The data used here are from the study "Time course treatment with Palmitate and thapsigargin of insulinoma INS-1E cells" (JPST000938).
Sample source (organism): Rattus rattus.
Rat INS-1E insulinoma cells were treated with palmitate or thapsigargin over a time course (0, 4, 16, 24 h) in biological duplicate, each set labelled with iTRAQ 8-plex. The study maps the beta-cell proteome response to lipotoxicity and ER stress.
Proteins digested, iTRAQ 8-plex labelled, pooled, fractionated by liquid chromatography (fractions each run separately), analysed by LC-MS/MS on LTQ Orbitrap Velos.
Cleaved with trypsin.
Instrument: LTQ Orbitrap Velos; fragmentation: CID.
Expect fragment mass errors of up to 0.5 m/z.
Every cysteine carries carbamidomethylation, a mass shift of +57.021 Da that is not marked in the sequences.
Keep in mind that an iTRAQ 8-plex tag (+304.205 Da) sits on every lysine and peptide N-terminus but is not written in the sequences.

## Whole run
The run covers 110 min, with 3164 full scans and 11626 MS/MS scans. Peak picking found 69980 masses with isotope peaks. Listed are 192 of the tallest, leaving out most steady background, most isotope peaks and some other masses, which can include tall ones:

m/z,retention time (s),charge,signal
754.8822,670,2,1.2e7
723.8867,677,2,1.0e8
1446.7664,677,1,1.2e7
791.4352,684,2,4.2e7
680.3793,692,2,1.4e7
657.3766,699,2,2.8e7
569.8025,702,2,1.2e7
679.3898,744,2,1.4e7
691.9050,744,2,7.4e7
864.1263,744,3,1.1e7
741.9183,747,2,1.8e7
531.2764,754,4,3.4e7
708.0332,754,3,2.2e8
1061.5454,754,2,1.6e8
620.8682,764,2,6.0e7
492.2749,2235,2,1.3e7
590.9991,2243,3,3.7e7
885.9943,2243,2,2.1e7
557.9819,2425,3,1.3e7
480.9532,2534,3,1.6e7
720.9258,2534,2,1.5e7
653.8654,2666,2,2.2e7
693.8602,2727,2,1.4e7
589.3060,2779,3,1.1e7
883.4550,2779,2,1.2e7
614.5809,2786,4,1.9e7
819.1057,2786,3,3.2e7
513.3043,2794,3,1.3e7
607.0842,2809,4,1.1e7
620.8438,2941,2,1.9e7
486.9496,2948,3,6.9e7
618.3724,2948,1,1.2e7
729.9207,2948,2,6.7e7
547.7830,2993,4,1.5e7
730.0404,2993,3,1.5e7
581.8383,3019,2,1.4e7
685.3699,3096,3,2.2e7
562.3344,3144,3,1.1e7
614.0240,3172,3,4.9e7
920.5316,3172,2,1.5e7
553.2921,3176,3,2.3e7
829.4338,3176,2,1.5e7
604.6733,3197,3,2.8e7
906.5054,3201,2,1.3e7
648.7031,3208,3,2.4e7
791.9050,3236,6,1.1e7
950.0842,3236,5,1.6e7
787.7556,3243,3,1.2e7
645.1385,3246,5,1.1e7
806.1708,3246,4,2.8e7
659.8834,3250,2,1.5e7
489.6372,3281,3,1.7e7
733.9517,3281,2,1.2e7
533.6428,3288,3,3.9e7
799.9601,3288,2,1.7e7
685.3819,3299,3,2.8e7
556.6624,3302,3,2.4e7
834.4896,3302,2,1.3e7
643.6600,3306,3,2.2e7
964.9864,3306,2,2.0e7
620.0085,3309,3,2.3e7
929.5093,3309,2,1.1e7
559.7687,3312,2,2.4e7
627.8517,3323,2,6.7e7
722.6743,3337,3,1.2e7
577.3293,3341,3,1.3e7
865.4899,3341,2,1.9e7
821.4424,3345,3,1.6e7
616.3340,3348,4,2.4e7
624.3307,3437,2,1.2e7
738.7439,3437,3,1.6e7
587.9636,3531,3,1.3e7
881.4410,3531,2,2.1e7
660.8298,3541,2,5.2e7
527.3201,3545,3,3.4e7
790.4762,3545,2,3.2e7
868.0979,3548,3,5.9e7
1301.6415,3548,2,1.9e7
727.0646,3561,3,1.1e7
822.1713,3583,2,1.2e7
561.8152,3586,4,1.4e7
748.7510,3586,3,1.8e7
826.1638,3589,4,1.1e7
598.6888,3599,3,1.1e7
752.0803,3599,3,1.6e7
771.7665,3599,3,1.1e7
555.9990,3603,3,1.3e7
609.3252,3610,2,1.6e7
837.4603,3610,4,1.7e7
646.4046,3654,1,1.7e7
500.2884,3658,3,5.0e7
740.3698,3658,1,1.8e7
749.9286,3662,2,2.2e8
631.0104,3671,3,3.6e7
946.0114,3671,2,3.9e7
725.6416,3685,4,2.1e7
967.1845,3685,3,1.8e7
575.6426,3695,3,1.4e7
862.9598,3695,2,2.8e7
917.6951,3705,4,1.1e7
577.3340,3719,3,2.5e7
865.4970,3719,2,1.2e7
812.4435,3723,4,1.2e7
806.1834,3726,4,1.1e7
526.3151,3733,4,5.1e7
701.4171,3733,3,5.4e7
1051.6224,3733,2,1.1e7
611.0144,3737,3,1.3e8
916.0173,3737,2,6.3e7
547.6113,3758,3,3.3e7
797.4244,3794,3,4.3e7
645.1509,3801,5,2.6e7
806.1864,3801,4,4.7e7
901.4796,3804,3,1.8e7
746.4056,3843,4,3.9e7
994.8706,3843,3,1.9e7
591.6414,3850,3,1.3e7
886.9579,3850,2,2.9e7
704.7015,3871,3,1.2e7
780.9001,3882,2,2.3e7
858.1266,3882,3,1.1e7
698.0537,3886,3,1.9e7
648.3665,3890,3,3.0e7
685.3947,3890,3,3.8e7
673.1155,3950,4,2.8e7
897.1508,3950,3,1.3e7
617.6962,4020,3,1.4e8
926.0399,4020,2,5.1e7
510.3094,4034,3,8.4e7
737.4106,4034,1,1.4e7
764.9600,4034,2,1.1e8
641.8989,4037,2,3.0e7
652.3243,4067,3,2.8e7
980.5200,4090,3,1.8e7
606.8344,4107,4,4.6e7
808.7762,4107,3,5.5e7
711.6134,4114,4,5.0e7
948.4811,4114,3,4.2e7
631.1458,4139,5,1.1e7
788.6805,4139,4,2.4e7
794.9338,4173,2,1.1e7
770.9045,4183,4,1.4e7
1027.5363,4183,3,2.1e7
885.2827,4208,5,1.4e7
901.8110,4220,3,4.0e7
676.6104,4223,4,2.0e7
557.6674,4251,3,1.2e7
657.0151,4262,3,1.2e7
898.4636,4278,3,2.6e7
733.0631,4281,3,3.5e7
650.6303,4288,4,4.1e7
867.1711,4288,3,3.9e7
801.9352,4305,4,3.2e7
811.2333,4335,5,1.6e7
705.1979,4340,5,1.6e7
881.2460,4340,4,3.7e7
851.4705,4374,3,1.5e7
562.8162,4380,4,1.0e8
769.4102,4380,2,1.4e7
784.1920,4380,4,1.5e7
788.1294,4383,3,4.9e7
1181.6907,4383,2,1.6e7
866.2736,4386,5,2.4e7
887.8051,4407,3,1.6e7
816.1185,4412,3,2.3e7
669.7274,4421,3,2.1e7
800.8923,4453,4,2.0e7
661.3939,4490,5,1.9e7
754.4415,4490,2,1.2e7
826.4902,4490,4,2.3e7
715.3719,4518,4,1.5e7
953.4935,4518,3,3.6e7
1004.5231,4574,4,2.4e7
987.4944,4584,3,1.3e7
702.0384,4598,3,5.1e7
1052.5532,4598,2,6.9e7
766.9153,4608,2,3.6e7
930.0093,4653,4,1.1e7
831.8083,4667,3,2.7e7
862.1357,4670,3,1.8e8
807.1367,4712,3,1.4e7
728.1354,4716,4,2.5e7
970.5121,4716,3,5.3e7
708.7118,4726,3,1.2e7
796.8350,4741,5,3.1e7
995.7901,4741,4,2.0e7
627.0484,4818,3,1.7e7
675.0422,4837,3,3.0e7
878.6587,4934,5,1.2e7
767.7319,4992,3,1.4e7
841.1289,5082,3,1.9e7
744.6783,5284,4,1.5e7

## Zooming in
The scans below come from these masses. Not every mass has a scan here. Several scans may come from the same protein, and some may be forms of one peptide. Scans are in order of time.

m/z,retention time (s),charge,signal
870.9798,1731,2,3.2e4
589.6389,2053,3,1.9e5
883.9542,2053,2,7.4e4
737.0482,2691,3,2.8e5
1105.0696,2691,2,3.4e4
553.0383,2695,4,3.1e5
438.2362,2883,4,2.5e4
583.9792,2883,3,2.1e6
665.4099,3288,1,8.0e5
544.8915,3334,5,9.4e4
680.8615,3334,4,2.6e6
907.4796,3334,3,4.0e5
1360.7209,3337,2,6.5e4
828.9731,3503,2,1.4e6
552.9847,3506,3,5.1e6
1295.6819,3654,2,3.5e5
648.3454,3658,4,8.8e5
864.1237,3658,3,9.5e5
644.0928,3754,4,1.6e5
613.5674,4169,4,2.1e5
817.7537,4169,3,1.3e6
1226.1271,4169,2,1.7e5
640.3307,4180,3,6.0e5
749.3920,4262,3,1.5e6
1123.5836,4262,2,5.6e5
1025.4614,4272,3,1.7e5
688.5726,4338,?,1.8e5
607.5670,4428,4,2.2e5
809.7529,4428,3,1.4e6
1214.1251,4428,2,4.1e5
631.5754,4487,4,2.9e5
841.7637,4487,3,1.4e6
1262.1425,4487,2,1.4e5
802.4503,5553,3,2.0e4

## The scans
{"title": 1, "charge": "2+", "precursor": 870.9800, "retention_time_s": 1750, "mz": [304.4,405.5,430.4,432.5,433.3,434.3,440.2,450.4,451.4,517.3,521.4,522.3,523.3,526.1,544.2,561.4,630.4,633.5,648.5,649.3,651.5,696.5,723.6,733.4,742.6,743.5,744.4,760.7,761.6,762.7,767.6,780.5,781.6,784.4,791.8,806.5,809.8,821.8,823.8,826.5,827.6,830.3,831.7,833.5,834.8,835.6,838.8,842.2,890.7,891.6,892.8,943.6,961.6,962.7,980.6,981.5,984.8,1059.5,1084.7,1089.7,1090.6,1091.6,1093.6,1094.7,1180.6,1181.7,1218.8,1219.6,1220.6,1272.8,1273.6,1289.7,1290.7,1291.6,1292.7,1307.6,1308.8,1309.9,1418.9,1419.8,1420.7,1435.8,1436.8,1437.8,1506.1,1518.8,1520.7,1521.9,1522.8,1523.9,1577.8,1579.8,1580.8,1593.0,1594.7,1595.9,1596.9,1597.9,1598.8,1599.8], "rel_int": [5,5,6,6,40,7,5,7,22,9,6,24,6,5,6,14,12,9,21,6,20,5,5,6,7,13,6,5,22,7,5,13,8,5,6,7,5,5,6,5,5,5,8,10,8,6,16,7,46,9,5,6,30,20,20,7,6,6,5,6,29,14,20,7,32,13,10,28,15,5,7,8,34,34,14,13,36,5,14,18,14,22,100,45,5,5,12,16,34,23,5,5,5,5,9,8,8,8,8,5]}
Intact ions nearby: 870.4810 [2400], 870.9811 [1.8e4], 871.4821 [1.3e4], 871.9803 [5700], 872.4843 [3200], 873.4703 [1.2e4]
Possible identities: {"QQSLEAEEAK": "99%"}
From: Drebrin (Dbn1, Q07266, Rattus norvegicus)
Fragment matches:
mz,ion
451.4,y1
522.3,y2
651.5,y3
780.5,y4
980.6,y6
1093.6,y7
1180.6,y8
1308.8,y9
433.3,b1
561.4,b2
648.5,b3
761.6,b4
890.7,b5
961.6,b6
1090.6,b7
1219.6,b8
1290.7,b9
633.5,y3-18
833.5,y5-18
630.4,b3-18
743.5,b4-18
943.6,b6-18
1272.8,b9-18
1273.6,b9-17
405.5,a1
733.4,a4
523.3,y2 iso1
649.3,b3 iso1
762.7,b4 iso1
781.6,y4 iso1
891.6,b5 iso1
962.7,b6 iso1
981.5,y6 iso1
1091.6,b7 iso1
1094.7,y7 iso1
1181.7,y8 iso1
1220.6,b8 iso1
1291.6,b9 iso1
1309.9,y9 iso1

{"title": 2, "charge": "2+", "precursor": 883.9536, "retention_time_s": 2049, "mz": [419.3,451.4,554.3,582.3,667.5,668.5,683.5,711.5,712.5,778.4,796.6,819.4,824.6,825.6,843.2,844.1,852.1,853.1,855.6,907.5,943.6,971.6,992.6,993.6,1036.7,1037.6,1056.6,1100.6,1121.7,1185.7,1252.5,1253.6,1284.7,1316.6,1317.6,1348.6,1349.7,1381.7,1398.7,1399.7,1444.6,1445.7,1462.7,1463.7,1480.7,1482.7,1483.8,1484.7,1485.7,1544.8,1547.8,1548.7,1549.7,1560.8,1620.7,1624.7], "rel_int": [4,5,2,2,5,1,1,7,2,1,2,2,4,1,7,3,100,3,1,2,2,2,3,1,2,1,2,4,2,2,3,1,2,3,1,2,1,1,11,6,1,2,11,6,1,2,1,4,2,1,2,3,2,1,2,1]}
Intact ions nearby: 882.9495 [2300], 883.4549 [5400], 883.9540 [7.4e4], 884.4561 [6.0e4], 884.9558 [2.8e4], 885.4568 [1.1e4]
Possible identities: {"NYELM(ox)ESEK": "99%"}
From: Erlin-2 (Erlin2, B5DEH2, Rattus norvegicus)
Fragment matches:
mz,ion
451.4,y1
667.5,y3
1056.6,y6
419.3,b1
582.3,b2
711.5,b3
824.6,b4
971.6,b5
1100.6,b6
1316.6,b8
668.5,y3 iso1
712.5,b3 iso1
825.6,b4 iso1
1317.6,b8 iso1

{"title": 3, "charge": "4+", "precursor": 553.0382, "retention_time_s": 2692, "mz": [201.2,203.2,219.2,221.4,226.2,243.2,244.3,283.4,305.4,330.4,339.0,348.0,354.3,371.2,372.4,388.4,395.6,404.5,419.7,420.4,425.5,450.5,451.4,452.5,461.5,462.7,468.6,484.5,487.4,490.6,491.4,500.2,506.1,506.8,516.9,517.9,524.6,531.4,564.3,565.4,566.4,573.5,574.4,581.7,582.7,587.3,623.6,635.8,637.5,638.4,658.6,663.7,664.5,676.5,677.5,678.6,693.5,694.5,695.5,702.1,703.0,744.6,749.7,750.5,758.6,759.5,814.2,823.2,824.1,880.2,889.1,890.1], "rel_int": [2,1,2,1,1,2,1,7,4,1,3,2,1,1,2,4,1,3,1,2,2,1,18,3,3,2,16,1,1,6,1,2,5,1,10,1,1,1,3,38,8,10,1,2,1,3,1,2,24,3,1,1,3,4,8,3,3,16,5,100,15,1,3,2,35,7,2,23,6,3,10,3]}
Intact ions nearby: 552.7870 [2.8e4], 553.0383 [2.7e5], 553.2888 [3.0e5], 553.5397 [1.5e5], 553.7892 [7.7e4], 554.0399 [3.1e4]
Possible identities: {"DEM(ox)HAQLQELENK": "99%"}
From: Similar to SUN2 (Predicted), isoform CRA_a (Sun2, A6HST7, Rattus norvegicus)
Fragment matches:
mz,ion
451.4,y1
565.4,y2
694.5,y3
516.9,b6^2
573.5,b7^2
637.5,b8^2
702.1,b9^2
758.6,b10^2
823.2,b11^2
880.2,b12^2
676.5,y3-18
452.5,y1 iso1
566.4,y2 iso1
695.5,y3 iso1

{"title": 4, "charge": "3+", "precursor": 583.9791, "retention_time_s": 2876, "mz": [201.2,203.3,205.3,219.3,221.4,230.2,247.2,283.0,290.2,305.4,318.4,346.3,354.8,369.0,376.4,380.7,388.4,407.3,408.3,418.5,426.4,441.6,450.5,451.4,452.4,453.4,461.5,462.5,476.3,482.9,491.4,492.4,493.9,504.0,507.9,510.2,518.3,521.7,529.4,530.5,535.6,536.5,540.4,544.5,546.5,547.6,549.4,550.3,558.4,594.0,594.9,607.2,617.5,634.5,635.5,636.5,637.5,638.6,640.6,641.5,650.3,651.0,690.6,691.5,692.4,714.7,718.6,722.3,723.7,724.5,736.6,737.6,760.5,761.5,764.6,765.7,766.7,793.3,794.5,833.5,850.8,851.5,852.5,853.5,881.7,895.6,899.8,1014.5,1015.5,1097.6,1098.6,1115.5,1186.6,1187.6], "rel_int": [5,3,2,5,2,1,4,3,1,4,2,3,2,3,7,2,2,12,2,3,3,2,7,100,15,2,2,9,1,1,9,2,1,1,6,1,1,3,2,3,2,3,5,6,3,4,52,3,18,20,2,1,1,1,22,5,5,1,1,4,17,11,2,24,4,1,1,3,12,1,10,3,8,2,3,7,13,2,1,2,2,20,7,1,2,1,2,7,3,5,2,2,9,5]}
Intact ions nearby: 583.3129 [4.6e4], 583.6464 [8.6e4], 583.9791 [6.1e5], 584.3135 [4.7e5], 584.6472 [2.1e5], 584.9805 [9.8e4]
Possible identities: {"ADAECYTALK": "99%"}
From: Erlin-2 (Erlin2, B5DEH2, Rattus norvegicus)
Fragment matches:
mz,ion
451.4,y1
635.5,y3
318.4,y3^2
736.6,y4
450.5,y5^2
530.5,y6^2
376.4,b1
491.4,b2
691.5,b4
851.5,b5
426.4,b5^2
1014.5,b6
507.9,b6^2
1115.5,b7
558.4,b7^2
1186.6,b8
594.0,b8^2
650.3,b9^2
546.5,y2-18
544.5,b3-18
833.5,b5-18
1097.6,b7-18
549.4,b7-18^2
452.4,y1 iso1
492.4,b2 iso1
636.5,y3 iso1
692.4,b4 iso1
737.6,y4 iso1
852.5,b5 iso1
1015.5,b6 iso1
1098.6,b7-18 iso1
1187.6,b8 iso1

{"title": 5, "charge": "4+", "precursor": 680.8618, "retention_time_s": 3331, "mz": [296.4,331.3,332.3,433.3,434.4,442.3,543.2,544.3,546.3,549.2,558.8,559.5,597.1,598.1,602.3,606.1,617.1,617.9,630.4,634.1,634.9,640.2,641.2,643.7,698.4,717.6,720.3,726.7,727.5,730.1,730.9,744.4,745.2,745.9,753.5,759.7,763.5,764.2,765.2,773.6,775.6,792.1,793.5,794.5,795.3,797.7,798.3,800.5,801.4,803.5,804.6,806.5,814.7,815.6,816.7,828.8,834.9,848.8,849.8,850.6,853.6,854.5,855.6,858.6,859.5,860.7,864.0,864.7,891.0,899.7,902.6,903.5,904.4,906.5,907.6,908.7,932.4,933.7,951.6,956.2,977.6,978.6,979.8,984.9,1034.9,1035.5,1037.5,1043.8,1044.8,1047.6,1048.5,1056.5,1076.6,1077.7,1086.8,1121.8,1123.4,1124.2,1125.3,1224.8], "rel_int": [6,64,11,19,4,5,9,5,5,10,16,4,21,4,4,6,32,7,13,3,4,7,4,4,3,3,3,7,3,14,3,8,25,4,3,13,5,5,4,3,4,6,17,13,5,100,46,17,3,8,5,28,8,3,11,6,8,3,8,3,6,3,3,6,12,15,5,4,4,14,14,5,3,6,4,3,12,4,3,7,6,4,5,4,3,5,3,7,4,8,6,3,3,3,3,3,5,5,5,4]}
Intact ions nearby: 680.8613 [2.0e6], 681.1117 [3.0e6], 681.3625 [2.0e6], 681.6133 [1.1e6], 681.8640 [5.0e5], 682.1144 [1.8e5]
Possible identities: {"QLQEEDRGIDRVAIYSPDGVR": "99%"}
From: Calcium uniporter protein (Mcu, A6K3V1, Rattus norvegicus)
Fragment matches:
mz,ion
331.3,y3
543.2,y5
630.4,y6
793.5,y7
906.5,y8
977.6,y9
1076.6,y10
617.1,y11^2
759.7,y14^2
558.8,y15^3
597.1,y16^3
433.3,b1
546.3,b2
803.5,b4
932.4,b5
1047.6,b6
745.2,b10^2
549.2,b11^3
797.7,b18^3
816.7,b19^3
849.8,b20^3
434.4,b1 iso1
804.6,b4 iso1
907.6,y8 iso1
978.6,y9 iso1
1048.5,b6 iso1

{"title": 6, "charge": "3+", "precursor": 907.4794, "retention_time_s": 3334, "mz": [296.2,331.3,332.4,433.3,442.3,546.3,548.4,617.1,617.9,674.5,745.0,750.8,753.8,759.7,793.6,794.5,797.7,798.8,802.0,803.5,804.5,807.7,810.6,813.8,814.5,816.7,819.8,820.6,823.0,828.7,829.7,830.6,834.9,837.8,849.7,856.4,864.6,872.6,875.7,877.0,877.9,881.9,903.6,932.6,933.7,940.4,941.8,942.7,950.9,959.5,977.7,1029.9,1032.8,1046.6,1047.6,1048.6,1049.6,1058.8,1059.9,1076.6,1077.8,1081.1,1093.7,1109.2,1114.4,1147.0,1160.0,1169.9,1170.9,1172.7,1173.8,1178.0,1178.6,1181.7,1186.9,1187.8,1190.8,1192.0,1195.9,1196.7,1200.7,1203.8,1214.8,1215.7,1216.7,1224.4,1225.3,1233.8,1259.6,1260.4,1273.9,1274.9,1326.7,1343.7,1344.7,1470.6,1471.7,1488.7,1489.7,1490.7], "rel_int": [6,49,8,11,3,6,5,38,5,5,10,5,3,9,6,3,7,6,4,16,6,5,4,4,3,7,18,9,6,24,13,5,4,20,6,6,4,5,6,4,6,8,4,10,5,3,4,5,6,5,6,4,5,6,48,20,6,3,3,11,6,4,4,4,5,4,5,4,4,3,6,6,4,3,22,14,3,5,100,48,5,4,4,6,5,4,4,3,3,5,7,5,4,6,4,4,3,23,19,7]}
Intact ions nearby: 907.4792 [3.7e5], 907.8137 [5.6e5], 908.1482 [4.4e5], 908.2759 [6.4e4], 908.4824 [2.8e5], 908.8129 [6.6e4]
Same neutral mass as scan 5, at another charge and at about the same time. The peaks in common include that scan's b5, b6, b10^2, y3, y9, y10, y11^2 and y14^2.
Possible identities: {"QLQEEDRGIDRVAIYSPDGVR": "99%"}
From: Calcium uniporter protein (Mcu, A6K3V1, Rattus norvegicus)
Fragment matches:
mz,ion
331.3,y3
977.7,y9
1076.6,y10
617.1,y11^2
759.7,y14^2
837.8,y15^2
433.3,b1
803.5,b4
932.6,b5
1047.6,b6
1203.8,b7
1488.7,b10
745.0,b10^2
823.0,b11^2
872.6,b12^2
1195.9,b18^2
828.7,y15-18^2
1186.9,b18-18^2
804.5,b4 iso1
933.7,b5 iso1
1048.6,b6 iso1
1077.8,y10 iso1
1489.7,b10 iso1

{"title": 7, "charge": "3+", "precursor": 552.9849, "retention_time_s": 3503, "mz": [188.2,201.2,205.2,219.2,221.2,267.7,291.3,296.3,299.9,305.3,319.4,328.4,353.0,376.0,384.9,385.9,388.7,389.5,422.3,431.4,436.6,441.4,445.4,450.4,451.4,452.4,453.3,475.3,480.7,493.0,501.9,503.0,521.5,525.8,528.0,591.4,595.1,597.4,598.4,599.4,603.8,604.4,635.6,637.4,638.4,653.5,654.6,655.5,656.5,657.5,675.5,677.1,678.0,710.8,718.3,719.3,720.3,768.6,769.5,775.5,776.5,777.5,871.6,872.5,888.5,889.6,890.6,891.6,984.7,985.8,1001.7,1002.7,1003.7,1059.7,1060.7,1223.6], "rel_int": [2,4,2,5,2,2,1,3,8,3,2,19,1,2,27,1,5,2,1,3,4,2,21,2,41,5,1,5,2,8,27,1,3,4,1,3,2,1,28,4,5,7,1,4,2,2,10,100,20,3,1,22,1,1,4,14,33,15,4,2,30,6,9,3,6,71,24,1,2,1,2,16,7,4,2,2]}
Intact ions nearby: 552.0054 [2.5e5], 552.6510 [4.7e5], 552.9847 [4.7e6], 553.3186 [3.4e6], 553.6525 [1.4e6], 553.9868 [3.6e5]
Possible identities: {"GLEDGLLGM(ox)K": "99%"}
From: peptidylprolyl isomerase (Fkbp15, A0A8I6A7U0, Rattus norvegicus)
Fragment matches:
mz,ion
451.4,y1
598.4,y2
299.9,y2^2
655.5,y3
328.4,y3^2
768.6,y4
384.9,y4^2
475.3,b2
604.4,b3
776.5,b5
889.6,b6
445.4,b6^2
1002.7,b7
501.9,b7^2
1059.7,b8
637.4,y3-18
871.6,b6-18
493.0,b7-18^2
521.5,b8-18^2
452.4,y1 iso1
599.4,y2 iso1
656.5,y3 iso1
769.5,y4 iso1
777.5,b5 iso1
872.5,b6-18 iso1
890.6,b6 iso1
1003.7,b7 iso1
1060.7,b8 iso1

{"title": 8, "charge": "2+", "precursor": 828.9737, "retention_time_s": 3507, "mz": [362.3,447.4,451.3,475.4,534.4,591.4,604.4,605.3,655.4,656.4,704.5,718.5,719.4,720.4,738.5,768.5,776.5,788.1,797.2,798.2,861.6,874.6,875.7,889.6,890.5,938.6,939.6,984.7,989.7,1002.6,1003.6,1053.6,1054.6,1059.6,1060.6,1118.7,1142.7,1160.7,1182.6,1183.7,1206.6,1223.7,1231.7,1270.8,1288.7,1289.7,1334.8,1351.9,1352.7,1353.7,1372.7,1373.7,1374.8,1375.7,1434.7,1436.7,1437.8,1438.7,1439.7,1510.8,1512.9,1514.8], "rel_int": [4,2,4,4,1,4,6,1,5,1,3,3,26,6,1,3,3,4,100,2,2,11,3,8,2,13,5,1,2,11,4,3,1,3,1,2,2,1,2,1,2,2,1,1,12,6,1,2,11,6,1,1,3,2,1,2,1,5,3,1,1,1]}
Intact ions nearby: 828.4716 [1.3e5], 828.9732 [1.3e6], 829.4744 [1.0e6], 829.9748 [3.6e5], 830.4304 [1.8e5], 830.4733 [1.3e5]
Same neutral mass as scan 7, at another charge and at about the same time. Shared peaks include scan 7's b3, b5, b6, b7, b8, y1, y3 and y4.
Possible identities: {"GLEDGLLGM(ox)K": "99%"}
From: peptidylprolyl isomerase (Fkbp15, A0A8I6A7U0, Rattus norvegicus)
Fragment matches:
mz,ion
451.3,y1
655.4,y3
768.5,y4
938.6,y6
1053.6,y7
1182.6,y8
362.3,b1
475.4,b2
604.4,b3
719.4,b4
776.5,b5
889.6,b6
1002.6,b7
1059.6,b8
1206.6,b9
447.4,a2
861.6,a6
605.3,b3 iso1
656.4,y3 iso1
720.4,b4 iso1
890.5,b6 iso1
939.6,y6 iso1
1003.6,b7 iso1
1054.6,y7 iso1
1060.6,b8 iso1
1183.7,y8 iso1

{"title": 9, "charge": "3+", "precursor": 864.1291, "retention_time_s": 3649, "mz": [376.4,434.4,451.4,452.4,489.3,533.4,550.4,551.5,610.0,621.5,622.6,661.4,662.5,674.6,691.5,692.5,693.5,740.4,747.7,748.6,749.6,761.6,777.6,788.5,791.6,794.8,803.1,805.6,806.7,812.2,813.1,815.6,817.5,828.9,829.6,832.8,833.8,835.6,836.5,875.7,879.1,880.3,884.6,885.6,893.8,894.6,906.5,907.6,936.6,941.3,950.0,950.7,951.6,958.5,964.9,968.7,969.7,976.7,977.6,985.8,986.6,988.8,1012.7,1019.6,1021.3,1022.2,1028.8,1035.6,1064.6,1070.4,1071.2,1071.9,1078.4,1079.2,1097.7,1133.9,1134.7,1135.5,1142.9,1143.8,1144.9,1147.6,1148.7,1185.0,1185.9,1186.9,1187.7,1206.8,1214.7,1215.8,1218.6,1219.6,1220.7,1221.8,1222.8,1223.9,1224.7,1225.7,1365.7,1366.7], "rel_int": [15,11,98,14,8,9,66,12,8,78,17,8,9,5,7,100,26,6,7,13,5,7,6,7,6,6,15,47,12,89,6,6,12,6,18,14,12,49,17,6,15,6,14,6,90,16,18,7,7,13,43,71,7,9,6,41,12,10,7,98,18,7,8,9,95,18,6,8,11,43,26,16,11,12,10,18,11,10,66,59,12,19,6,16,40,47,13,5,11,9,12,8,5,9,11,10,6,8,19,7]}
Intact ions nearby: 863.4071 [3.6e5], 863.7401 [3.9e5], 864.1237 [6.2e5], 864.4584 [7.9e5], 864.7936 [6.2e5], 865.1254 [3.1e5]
Possible identities: {"ALGDSSPSQAM(ox)QEYIAAVK": "99%"}
From: Acyl-CoA-binding domain-containing protein 6 (Acbd6, Q5RJK8, Rattus norvegicus)
Fragment matches:
mz,ion
451.4,y1
550.4,y2
621.5,y3
692.5,y4
805.6,y5
968.7,y6
1097.7,y7
1225.7,y8
376.4,b1
489.3,b2
661.4,b4
748.6,b5
835.6,b6
1019.6,b8
1147.6,b9
1218.6,b10
610.0,b10^2
1365.7,b11
812.2,b13^2
893.8,b14^2
950.0,b15^2
985.8,b16^2
1021.3,b17^2
1070.4,b18^2
434.4,y1-17
788.5,y5-17
950.7,y6-18
777.6,y11-18^2
817.5,b6-18
803.1,b13-18^2
884.6,b14-18^2
976.7,b16-18^2
452.4,y1 iso1
551.5,y2 iso1
622.6,y3 iso1
693.5,y4 iso1
749.6,b5 iso1
806.7,y5 iso1
836.5,b6 iso1
969.7,y6 iso1
1148.7,b9 iso1
1219.6,b10 iso1
1366.7,b11 iso1

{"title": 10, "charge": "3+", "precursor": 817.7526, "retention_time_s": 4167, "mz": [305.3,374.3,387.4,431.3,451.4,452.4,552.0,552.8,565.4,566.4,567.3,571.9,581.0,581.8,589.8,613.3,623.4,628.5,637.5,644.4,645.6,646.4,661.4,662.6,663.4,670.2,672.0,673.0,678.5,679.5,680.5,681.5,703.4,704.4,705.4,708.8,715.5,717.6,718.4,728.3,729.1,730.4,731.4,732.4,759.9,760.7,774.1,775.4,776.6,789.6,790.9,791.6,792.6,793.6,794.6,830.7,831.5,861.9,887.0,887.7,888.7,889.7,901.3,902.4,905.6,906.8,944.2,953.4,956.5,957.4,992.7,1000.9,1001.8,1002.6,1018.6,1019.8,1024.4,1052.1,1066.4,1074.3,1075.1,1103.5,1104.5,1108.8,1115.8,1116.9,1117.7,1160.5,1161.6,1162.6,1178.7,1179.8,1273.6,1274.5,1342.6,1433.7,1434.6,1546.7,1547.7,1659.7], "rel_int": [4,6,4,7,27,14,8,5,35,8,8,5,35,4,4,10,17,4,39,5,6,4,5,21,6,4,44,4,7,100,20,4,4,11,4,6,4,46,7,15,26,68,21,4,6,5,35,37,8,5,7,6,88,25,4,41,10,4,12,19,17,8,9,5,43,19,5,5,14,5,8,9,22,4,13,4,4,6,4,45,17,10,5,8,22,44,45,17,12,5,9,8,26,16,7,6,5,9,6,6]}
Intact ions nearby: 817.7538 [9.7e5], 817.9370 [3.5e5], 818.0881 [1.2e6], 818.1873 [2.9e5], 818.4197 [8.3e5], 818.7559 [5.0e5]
Possible identities: {"M(ox)DYPEM(ox)GLCIIINNK": "99%"}
From: Caspase-3 (Casp3, P55213, Rattus norvegicus)
Fragment matches:
mz,ion
451.4,y1
565.4,y2
679.5,y3
792.6,y4
905.6,y5
1018.6,y6
1178.7,y7
730.4,b3
956.5,b5
1103.5,b6
1160.5,b7
581.0,b7^2
1273.6,b8
637.5,b8^2
1433.7,b9
717.6,b9^2
1546.7,b10
774.1,b10^2
1659.7,b11
830.7,b11^2
887.0,b12^2
944.2,b13^2
661.4,y3-18
571.9,b7-18^2
1000.9,b14^2 or y14^2
566.4,y2 iso1
680.5,y3 iso1
731.4,b3 iso1
793.6,y4 iso1
906.8,y5 iso1
957.4,b5 iso1
1019.8,y6 iso1
1104.5,b6 iso1
1161.6,b7 iso1
1179.8,y7 iso1
1274.5,b8 iso1
1434.6,b9 iso1
1547.7,b10 iso1

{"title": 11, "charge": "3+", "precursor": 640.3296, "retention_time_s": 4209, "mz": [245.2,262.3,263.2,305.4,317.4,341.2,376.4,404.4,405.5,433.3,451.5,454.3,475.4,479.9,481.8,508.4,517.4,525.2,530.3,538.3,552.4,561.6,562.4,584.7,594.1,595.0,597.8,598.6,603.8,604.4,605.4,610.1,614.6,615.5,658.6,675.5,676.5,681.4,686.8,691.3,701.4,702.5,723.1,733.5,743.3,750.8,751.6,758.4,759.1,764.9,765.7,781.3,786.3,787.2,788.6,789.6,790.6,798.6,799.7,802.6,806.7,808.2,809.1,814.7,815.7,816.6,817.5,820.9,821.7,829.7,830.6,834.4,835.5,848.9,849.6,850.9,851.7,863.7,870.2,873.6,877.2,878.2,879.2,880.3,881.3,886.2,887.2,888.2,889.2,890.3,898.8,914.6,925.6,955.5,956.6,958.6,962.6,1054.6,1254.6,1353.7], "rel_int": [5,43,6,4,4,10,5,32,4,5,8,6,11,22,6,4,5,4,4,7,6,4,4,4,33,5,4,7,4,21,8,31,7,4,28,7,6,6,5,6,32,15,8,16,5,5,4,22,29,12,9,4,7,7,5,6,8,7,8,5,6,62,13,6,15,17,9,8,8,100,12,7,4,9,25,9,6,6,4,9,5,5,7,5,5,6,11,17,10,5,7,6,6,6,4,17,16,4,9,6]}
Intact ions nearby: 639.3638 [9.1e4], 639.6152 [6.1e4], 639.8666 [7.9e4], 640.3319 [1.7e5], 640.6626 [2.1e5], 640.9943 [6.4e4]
Possible identities: {"VAEETIRDYFESR": "99%"}
From: M-phase phosphoprotein 8 (Mphosph8, G3V8T1, Rattus norvegicus)
Fragment matches:
mz,ion
262.3,y2
538.3,y4
701.4,y5
594.1,y9^2
658.6,y10^2
723.1,y11^2
758.4,y12^2
404.4,b1
475.4,b2
604.4,b3
733.5,b4
552.4,b7^2
610.1,b8^2
764.9,b10^2
829.7,b11^2
245.2,y2-17
955.5,y7-17
376.4,a1
816.6,y6 or b5-18
405.5,b1 iso1
605.4,b3 iso1
702.5,y5 iso1
956.6,y7-17 iso1

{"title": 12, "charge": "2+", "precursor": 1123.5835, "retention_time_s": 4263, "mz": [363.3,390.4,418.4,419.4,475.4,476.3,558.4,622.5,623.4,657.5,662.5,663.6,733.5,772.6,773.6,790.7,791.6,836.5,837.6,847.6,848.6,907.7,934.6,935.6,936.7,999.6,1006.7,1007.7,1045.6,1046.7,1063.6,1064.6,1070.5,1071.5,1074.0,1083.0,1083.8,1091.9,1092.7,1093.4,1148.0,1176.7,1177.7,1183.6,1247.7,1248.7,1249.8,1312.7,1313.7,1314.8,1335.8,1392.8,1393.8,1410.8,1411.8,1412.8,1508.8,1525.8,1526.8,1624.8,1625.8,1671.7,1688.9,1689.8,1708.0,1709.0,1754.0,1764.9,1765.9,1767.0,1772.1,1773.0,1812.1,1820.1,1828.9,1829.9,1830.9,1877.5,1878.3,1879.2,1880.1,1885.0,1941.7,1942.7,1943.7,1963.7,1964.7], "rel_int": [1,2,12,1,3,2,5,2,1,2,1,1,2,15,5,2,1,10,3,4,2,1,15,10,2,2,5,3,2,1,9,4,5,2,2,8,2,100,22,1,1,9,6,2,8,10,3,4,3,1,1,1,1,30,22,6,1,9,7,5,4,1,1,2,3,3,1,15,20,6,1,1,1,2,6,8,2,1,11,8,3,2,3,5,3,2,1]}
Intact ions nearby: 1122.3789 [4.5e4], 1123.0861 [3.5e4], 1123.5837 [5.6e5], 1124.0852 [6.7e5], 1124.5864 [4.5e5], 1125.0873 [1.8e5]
Possible identities: {"IGM(ox)VDYALESGGASVISTR": "99%"}
From: Similar to SUN2 (Predicted), isoform CRA_a (Sun2, A6HST7, Rattus norvegicus)
Fragment matches:
mz,ion
363.3,y3
733.5,y7
847.6,y9
934.6,y10
1063.6,y11
1176.7,y12
1247.7,y13
1410.8,y14
1525.8,y15
1624.8,y16
1828.9,y18
418.4,b1
475.4,b2
836.5,b5
999.6,b6
1183.6,b8
1312.7,b9
558.4,y5-17
772.6,y8-18
390.4,a1
419.4,b1 iso1
773.6,y8-18 iso1
837.6,b5 iso1
848.6,y9 iso1
935.6,y10 iso1
1064.6,y11 iso1
1177.7,y12 iso1
1313.7,b9 iso1
1411.8,y14 iso1
1526.8,y15 iso1
1625.8,y16 iso1
1829.9,y18 iso1

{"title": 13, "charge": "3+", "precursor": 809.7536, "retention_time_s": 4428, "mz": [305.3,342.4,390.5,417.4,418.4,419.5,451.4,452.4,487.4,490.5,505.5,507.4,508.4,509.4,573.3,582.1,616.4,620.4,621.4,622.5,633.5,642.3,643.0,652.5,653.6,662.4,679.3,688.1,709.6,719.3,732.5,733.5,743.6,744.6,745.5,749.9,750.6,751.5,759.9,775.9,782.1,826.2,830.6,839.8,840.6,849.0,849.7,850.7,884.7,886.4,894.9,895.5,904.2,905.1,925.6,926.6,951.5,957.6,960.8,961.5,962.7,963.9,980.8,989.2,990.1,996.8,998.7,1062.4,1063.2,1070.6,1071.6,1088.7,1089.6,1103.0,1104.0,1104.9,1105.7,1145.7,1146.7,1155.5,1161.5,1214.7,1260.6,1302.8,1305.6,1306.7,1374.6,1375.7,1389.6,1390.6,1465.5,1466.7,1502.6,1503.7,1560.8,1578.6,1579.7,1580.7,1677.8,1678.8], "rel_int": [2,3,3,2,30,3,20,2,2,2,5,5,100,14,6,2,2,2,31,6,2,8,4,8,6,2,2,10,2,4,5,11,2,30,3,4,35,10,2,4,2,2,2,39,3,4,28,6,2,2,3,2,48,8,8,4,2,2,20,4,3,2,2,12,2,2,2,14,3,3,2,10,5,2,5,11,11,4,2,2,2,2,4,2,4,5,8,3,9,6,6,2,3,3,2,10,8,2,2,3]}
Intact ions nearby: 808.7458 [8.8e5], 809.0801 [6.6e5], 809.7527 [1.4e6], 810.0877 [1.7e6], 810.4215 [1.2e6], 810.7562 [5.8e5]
Possible identities: {"ISFGTDYGCCIVELGK": "99%"}
From: Exosome complex component RRP45 (Exosc9, Q4QR75, Rattus norvegicus)
Fragment matches:
mz,ion
451.4,y1
508.4,y2
621.4,y3
750.6,y4
849.7,y5
418.4,b1
505.5,b2
652.5,b3
925.6,b6
1088.7,b7
1145.7,b8
1305.6,b9
1578.6,b11
1677.8,b12
839.8,b12^2
904.2,b13^2
960.8,b14^2
989.2,b15^2
732.5,y4-18
1105.7,y7-17
487.4,b2-18
1070.6,b7-18
951.5,b14-18^2
733.5,b10^2 or y4-17
419.5,b1 iso1
452.4,y1 iso1
509.4,y2 iso1
622.5,y3 iso1
751.5,y4 iso1
850.7,y5 iso1
926.6,b6 iso1
1071.6,b7-18 iso1
1089.6,b7 iso1
1146.7,b8 iso1
1579.7,b11 iso1

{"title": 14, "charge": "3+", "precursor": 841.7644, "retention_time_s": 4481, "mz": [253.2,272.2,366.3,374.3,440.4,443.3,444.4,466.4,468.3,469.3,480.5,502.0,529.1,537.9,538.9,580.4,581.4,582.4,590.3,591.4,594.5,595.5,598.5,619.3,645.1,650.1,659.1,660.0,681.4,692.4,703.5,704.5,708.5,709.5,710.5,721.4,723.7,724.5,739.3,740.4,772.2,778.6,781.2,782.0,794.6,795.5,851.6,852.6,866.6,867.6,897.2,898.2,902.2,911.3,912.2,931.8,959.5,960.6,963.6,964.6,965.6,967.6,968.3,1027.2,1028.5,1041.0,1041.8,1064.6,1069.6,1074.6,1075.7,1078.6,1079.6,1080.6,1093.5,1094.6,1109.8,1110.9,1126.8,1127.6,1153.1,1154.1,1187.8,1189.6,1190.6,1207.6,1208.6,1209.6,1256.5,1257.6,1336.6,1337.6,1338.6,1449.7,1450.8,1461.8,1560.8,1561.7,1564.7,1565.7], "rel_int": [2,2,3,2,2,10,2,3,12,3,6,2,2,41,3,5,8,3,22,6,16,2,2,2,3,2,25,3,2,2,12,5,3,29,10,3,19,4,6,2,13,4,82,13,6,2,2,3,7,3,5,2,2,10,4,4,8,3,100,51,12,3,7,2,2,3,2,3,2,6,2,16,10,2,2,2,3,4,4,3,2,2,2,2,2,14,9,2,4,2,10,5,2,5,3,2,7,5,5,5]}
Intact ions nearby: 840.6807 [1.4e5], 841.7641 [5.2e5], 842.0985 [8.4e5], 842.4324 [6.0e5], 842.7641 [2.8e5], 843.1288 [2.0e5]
Possible identities: {"YLQLHDLEEDPYLFGNPR": "99%"}
From: Iduronate 2-sulfatase (Ids, F1LLW8, Rattus norvegicus)
Fragment matches:
mz,ion
272.2,y2
443.3,y4
590.3,y5
703.5,y6
866.6,y7
963.6,y8
1078.6,y9
1207.6,y10
1336.6,y11
1449.7,y12
851.6,y14^2
468.3,b1
581.4,b2
709.5,b3
959.5,b5
1074.6,b6
537.9,b6^2
594.5,b7^2
659.1,b8^2
723.7,b9^2
1560.8,b10
781.2,b10^2
911.3,b12^2
967.6,b13^2
1126.8,b16^2
772.2,b10-18^2
444.4,y4 iso1
469.3,b1 iso1
582.4,b2 iso1
591.4,y5 iso1
704.5,y6 iso1
710.5,b3 iso1
867.6,y7 iso1
960.6,b5 iso1
964.6,y8 iso1
1075.7,b6 iso1
1079.6,y9 iso1
1208.6,y10 iso1
1337.6,y11 iso1
1450.8,y12 iso1
1561.7,b10 iso1

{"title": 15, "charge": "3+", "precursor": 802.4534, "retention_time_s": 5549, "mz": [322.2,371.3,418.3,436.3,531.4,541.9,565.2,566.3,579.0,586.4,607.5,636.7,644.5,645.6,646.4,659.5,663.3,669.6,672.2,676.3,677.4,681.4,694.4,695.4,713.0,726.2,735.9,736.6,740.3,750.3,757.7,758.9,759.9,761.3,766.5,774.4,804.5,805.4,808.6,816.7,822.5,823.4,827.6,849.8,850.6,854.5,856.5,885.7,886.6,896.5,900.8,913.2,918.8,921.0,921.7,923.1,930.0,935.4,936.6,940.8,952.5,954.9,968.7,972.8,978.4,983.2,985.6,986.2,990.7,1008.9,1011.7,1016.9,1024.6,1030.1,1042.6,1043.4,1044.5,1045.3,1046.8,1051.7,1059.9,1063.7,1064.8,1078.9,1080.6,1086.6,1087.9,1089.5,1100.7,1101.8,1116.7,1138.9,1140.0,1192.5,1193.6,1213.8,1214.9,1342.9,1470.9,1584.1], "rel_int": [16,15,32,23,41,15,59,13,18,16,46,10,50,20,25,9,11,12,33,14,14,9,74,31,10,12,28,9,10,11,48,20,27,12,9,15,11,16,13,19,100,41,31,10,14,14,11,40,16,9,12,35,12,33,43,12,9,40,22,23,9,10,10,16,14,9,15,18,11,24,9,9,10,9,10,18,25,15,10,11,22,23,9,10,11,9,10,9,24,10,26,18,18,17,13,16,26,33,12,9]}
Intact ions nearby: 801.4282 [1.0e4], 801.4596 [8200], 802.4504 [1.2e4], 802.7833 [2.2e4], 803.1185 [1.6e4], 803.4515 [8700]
Possible identities: {"LLLLQSQLEQLQEENFR": "90%"}
From: Hook microtubule-tethering protein 2 (Hook2, A0ABK0LU36, Rattus norvegicus)
Fragment matches:
mz,ion
322.2,y2
436.3,y3
565.2,y4
694.4,y5
822.5,y6
935.4,y7
1063.7,y8
418.3,b1
531.4,b2
644.5,b3
757.7,b4
885.7,b5
1100.7,b7
1213.8,b8
607.5,b8^2
1342.9,b9
672.2,b9^2
1470.9,b10
735.9,b10^2
1584.1,b11
856.5,b12^2
921.0,b13^2
1042.6,b15^2
676.3,y5-18
805.4,y6-17
985.6,b14^2 or y16-18^2
566.3,y4 iso1
645.6,b3 iso1
695.4,y5 iso1
823.4,y6 iso1
886.6,b5 iso1
936.6,y7 iso1
1064.8,y8 iso1
1101.8,b7 iso1

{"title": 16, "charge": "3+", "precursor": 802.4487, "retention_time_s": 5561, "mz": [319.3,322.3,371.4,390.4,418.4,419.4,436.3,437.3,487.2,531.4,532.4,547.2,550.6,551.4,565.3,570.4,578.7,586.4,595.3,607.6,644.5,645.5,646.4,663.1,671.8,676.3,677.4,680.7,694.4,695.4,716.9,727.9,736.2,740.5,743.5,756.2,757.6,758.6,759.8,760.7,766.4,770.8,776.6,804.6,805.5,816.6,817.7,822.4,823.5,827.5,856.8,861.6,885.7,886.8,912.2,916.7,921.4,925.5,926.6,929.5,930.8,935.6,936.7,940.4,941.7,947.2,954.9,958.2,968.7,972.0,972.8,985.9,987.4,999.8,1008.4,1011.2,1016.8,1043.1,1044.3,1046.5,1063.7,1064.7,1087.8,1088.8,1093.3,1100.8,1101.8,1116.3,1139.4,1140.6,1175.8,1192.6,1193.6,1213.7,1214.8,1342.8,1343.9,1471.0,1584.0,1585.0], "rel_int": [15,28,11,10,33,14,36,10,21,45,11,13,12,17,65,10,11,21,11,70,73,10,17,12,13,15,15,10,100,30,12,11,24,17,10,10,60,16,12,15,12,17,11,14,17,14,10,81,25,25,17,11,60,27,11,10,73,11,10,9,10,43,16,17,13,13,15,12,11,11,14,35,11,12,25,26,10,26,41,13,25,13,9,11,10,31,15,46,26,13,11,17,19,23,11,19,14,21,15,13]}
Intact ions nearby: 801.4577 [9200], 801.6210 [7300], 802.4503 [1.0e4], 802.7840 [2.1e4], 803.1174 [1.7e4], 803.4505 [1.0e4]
Same precursor as scan 15 and at about the same time. The peaks in common include scan 15's b13^2, y2, y3, y4, y5, y6, y7 and y8.
Possible identities: {"LLLLQSQLEQLQEENFR": "99%"}
From: Hook microtubule-tethering protein 2 (Hook2, A0ABK0LU36, Rattus norvegicus)
Fragment matches:
mz,ion
322.3,y2
436.3,y3
565.3,y4
694.4,y5
822.4,y6
935.6,y7
1063.7,y8
1192.6,y9
418.4,b1
531.4,b2
644.5,b3
757.6,b4
885.7,b5
972.8,b6
1100.8,b7
607.6,b8^2
1471.0,b10
736.2,b10^2
1584.0,b11
856.8,b12^2
921.4,b13^2
985.9,b14^2
1116.3,b16^2
677.4,y5-17
663.1,b9-18^2
390.4,a1
437.3,y3 iso1
645.5,b3 iso1
695.4,y5 iso1
758.6,b4 iso1
823.5,y6 iso1
886.8,b5 iso1
936.7,y7 iso1
1064.7,y8 iso1
1101.8,b7 iso1
1585.0,b11 iso1

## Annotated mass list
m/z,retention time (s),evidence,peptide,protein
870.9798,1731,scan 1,QQSLEAEEAK,Dbn1
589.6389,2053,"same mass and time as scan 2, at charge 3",NYELM(ox)ESEK,Erlin2
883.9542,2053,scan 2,NYELM(ox)ESEK,Erlin2
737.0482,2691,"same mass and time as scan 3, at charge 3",DEM(ox)HAQLQELENK,Sun2
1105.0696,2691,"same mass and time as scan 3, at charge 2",DEM(ox)HAQLQELENK,Sun2
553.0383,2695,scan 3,DEM(ox)HAQLQELENK,Sun2
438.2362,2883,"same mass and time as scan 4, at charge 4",ADAECYTALK,Erlin2
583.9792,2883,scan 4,ADAECYTALK,Erlin2
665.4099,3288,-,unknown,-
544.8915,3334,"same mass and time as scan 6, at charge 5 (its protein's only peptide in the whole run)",QLQEEDRGIDRVAIYSPDGVR,Mcu (rests on one peptide)
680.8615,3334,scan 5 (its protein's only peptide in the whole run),QLQEEDRGIDRVAIYSPDGVR,Mcu (rests on one peptide)
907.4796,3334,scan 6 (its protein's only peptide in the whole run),QLQEEDRGIDRVAIYSPDGVR,Mcu (rests on one peptide)
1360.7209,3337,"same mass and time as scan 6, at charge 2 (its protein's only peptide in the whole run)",QLQEEDRGIDRVAIYSPDGVR,Mcu (rests on one peptide)
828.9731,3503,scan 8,GLEDGLLGM(ox)K,Fkbp15
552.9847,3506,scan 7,GLEDGLLGM(ox)K,Fkbp15
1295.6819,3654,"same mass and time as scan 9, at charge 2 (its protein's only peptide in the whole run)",ALGDSSPSQAM(ox)QEYIAAVK,Acbd6 (rests on one peptide)
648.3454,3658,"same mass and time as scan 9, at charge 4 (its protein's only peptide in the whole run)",ALGDSSPSQAM(ox)QEYIAAVK,Acbd6 (rests on one peptide)
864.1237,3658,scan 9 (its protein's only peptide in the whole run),ALGDSSPSQAM(ox)QEYIAAVK,Acbd6 (rests on one peptide)
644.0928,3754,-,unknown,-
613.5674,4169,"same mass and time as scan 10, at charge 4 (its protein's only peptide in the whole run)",M(ox)DYPEM(ox)GLCIIINNK,Casp3 (rests on one peptide)
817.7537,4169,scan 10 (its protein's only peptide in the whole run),M(ox)DYPEM(ox)GLCIIINNK,Casp3 (rests on one peptide)
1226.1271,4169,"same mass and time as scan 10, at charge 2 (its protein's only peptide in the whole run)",M(ox)DYPEM(ox)GLCIIINNK,Casp3 (rests on one peptide)
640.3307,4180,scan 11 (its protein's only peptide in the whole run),VAEETIRDYFESR,Mphosph8 (rests on one peptide)
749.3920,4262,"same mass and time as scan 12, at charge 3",IGM(ox)VDYALESGGASVISTR,Sun2
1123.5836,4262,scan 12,IGM(ox)VDYALESGGASVISTR,Sun2
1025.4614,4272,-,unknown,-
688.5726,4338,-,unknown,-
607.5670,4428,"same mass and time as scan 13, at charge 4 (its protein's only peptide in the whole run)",ISFGTDYGCCIVELGK,Exosc9 (rests on one peptide)
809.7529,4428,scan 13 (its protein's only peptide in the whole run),ISFGTDYGCCIVELGK,Exosc9 (rests on one peptide)
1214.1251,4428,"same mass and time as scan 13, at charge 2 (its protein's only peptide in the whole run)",ISFGTDYGCCIVELGK,Exosc9 (rests on one peptide)
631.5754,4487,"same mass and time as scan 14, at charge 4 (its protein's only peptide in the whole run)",YLQLHDLEEDPYLFGNPR,Ids (rests on one peptide)
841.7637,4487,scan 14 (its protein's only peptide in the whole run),YLQLHDLEEDPYLFGNPR,Ids (rests on one peptide)
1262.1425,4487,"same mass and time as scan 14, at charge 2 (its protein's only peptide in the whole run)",YLQLHDLEEDPYLFGNPR,Ids (rests on one peptide)
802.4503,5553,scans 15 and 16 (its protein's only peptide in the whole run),LLLLQSQLEQLQEENFR,Hook2 (rests on one peptide)

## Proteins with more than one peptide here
- Scans 2 and 4: 2 peptides of Erlin-2 (Erlin2, B5DEH2, Rattus norvegicus). These scans cover residues 182-190 and 258-267 of its 339 residues.
- Scans 3 and 12: 2 peptides of Similar to SUN2 (Predicted), isoform CRA_a (Sun2, A6HST7, Rattus norvegicus). These scans cover residues 492-504 and 557-575 of its 730 residues.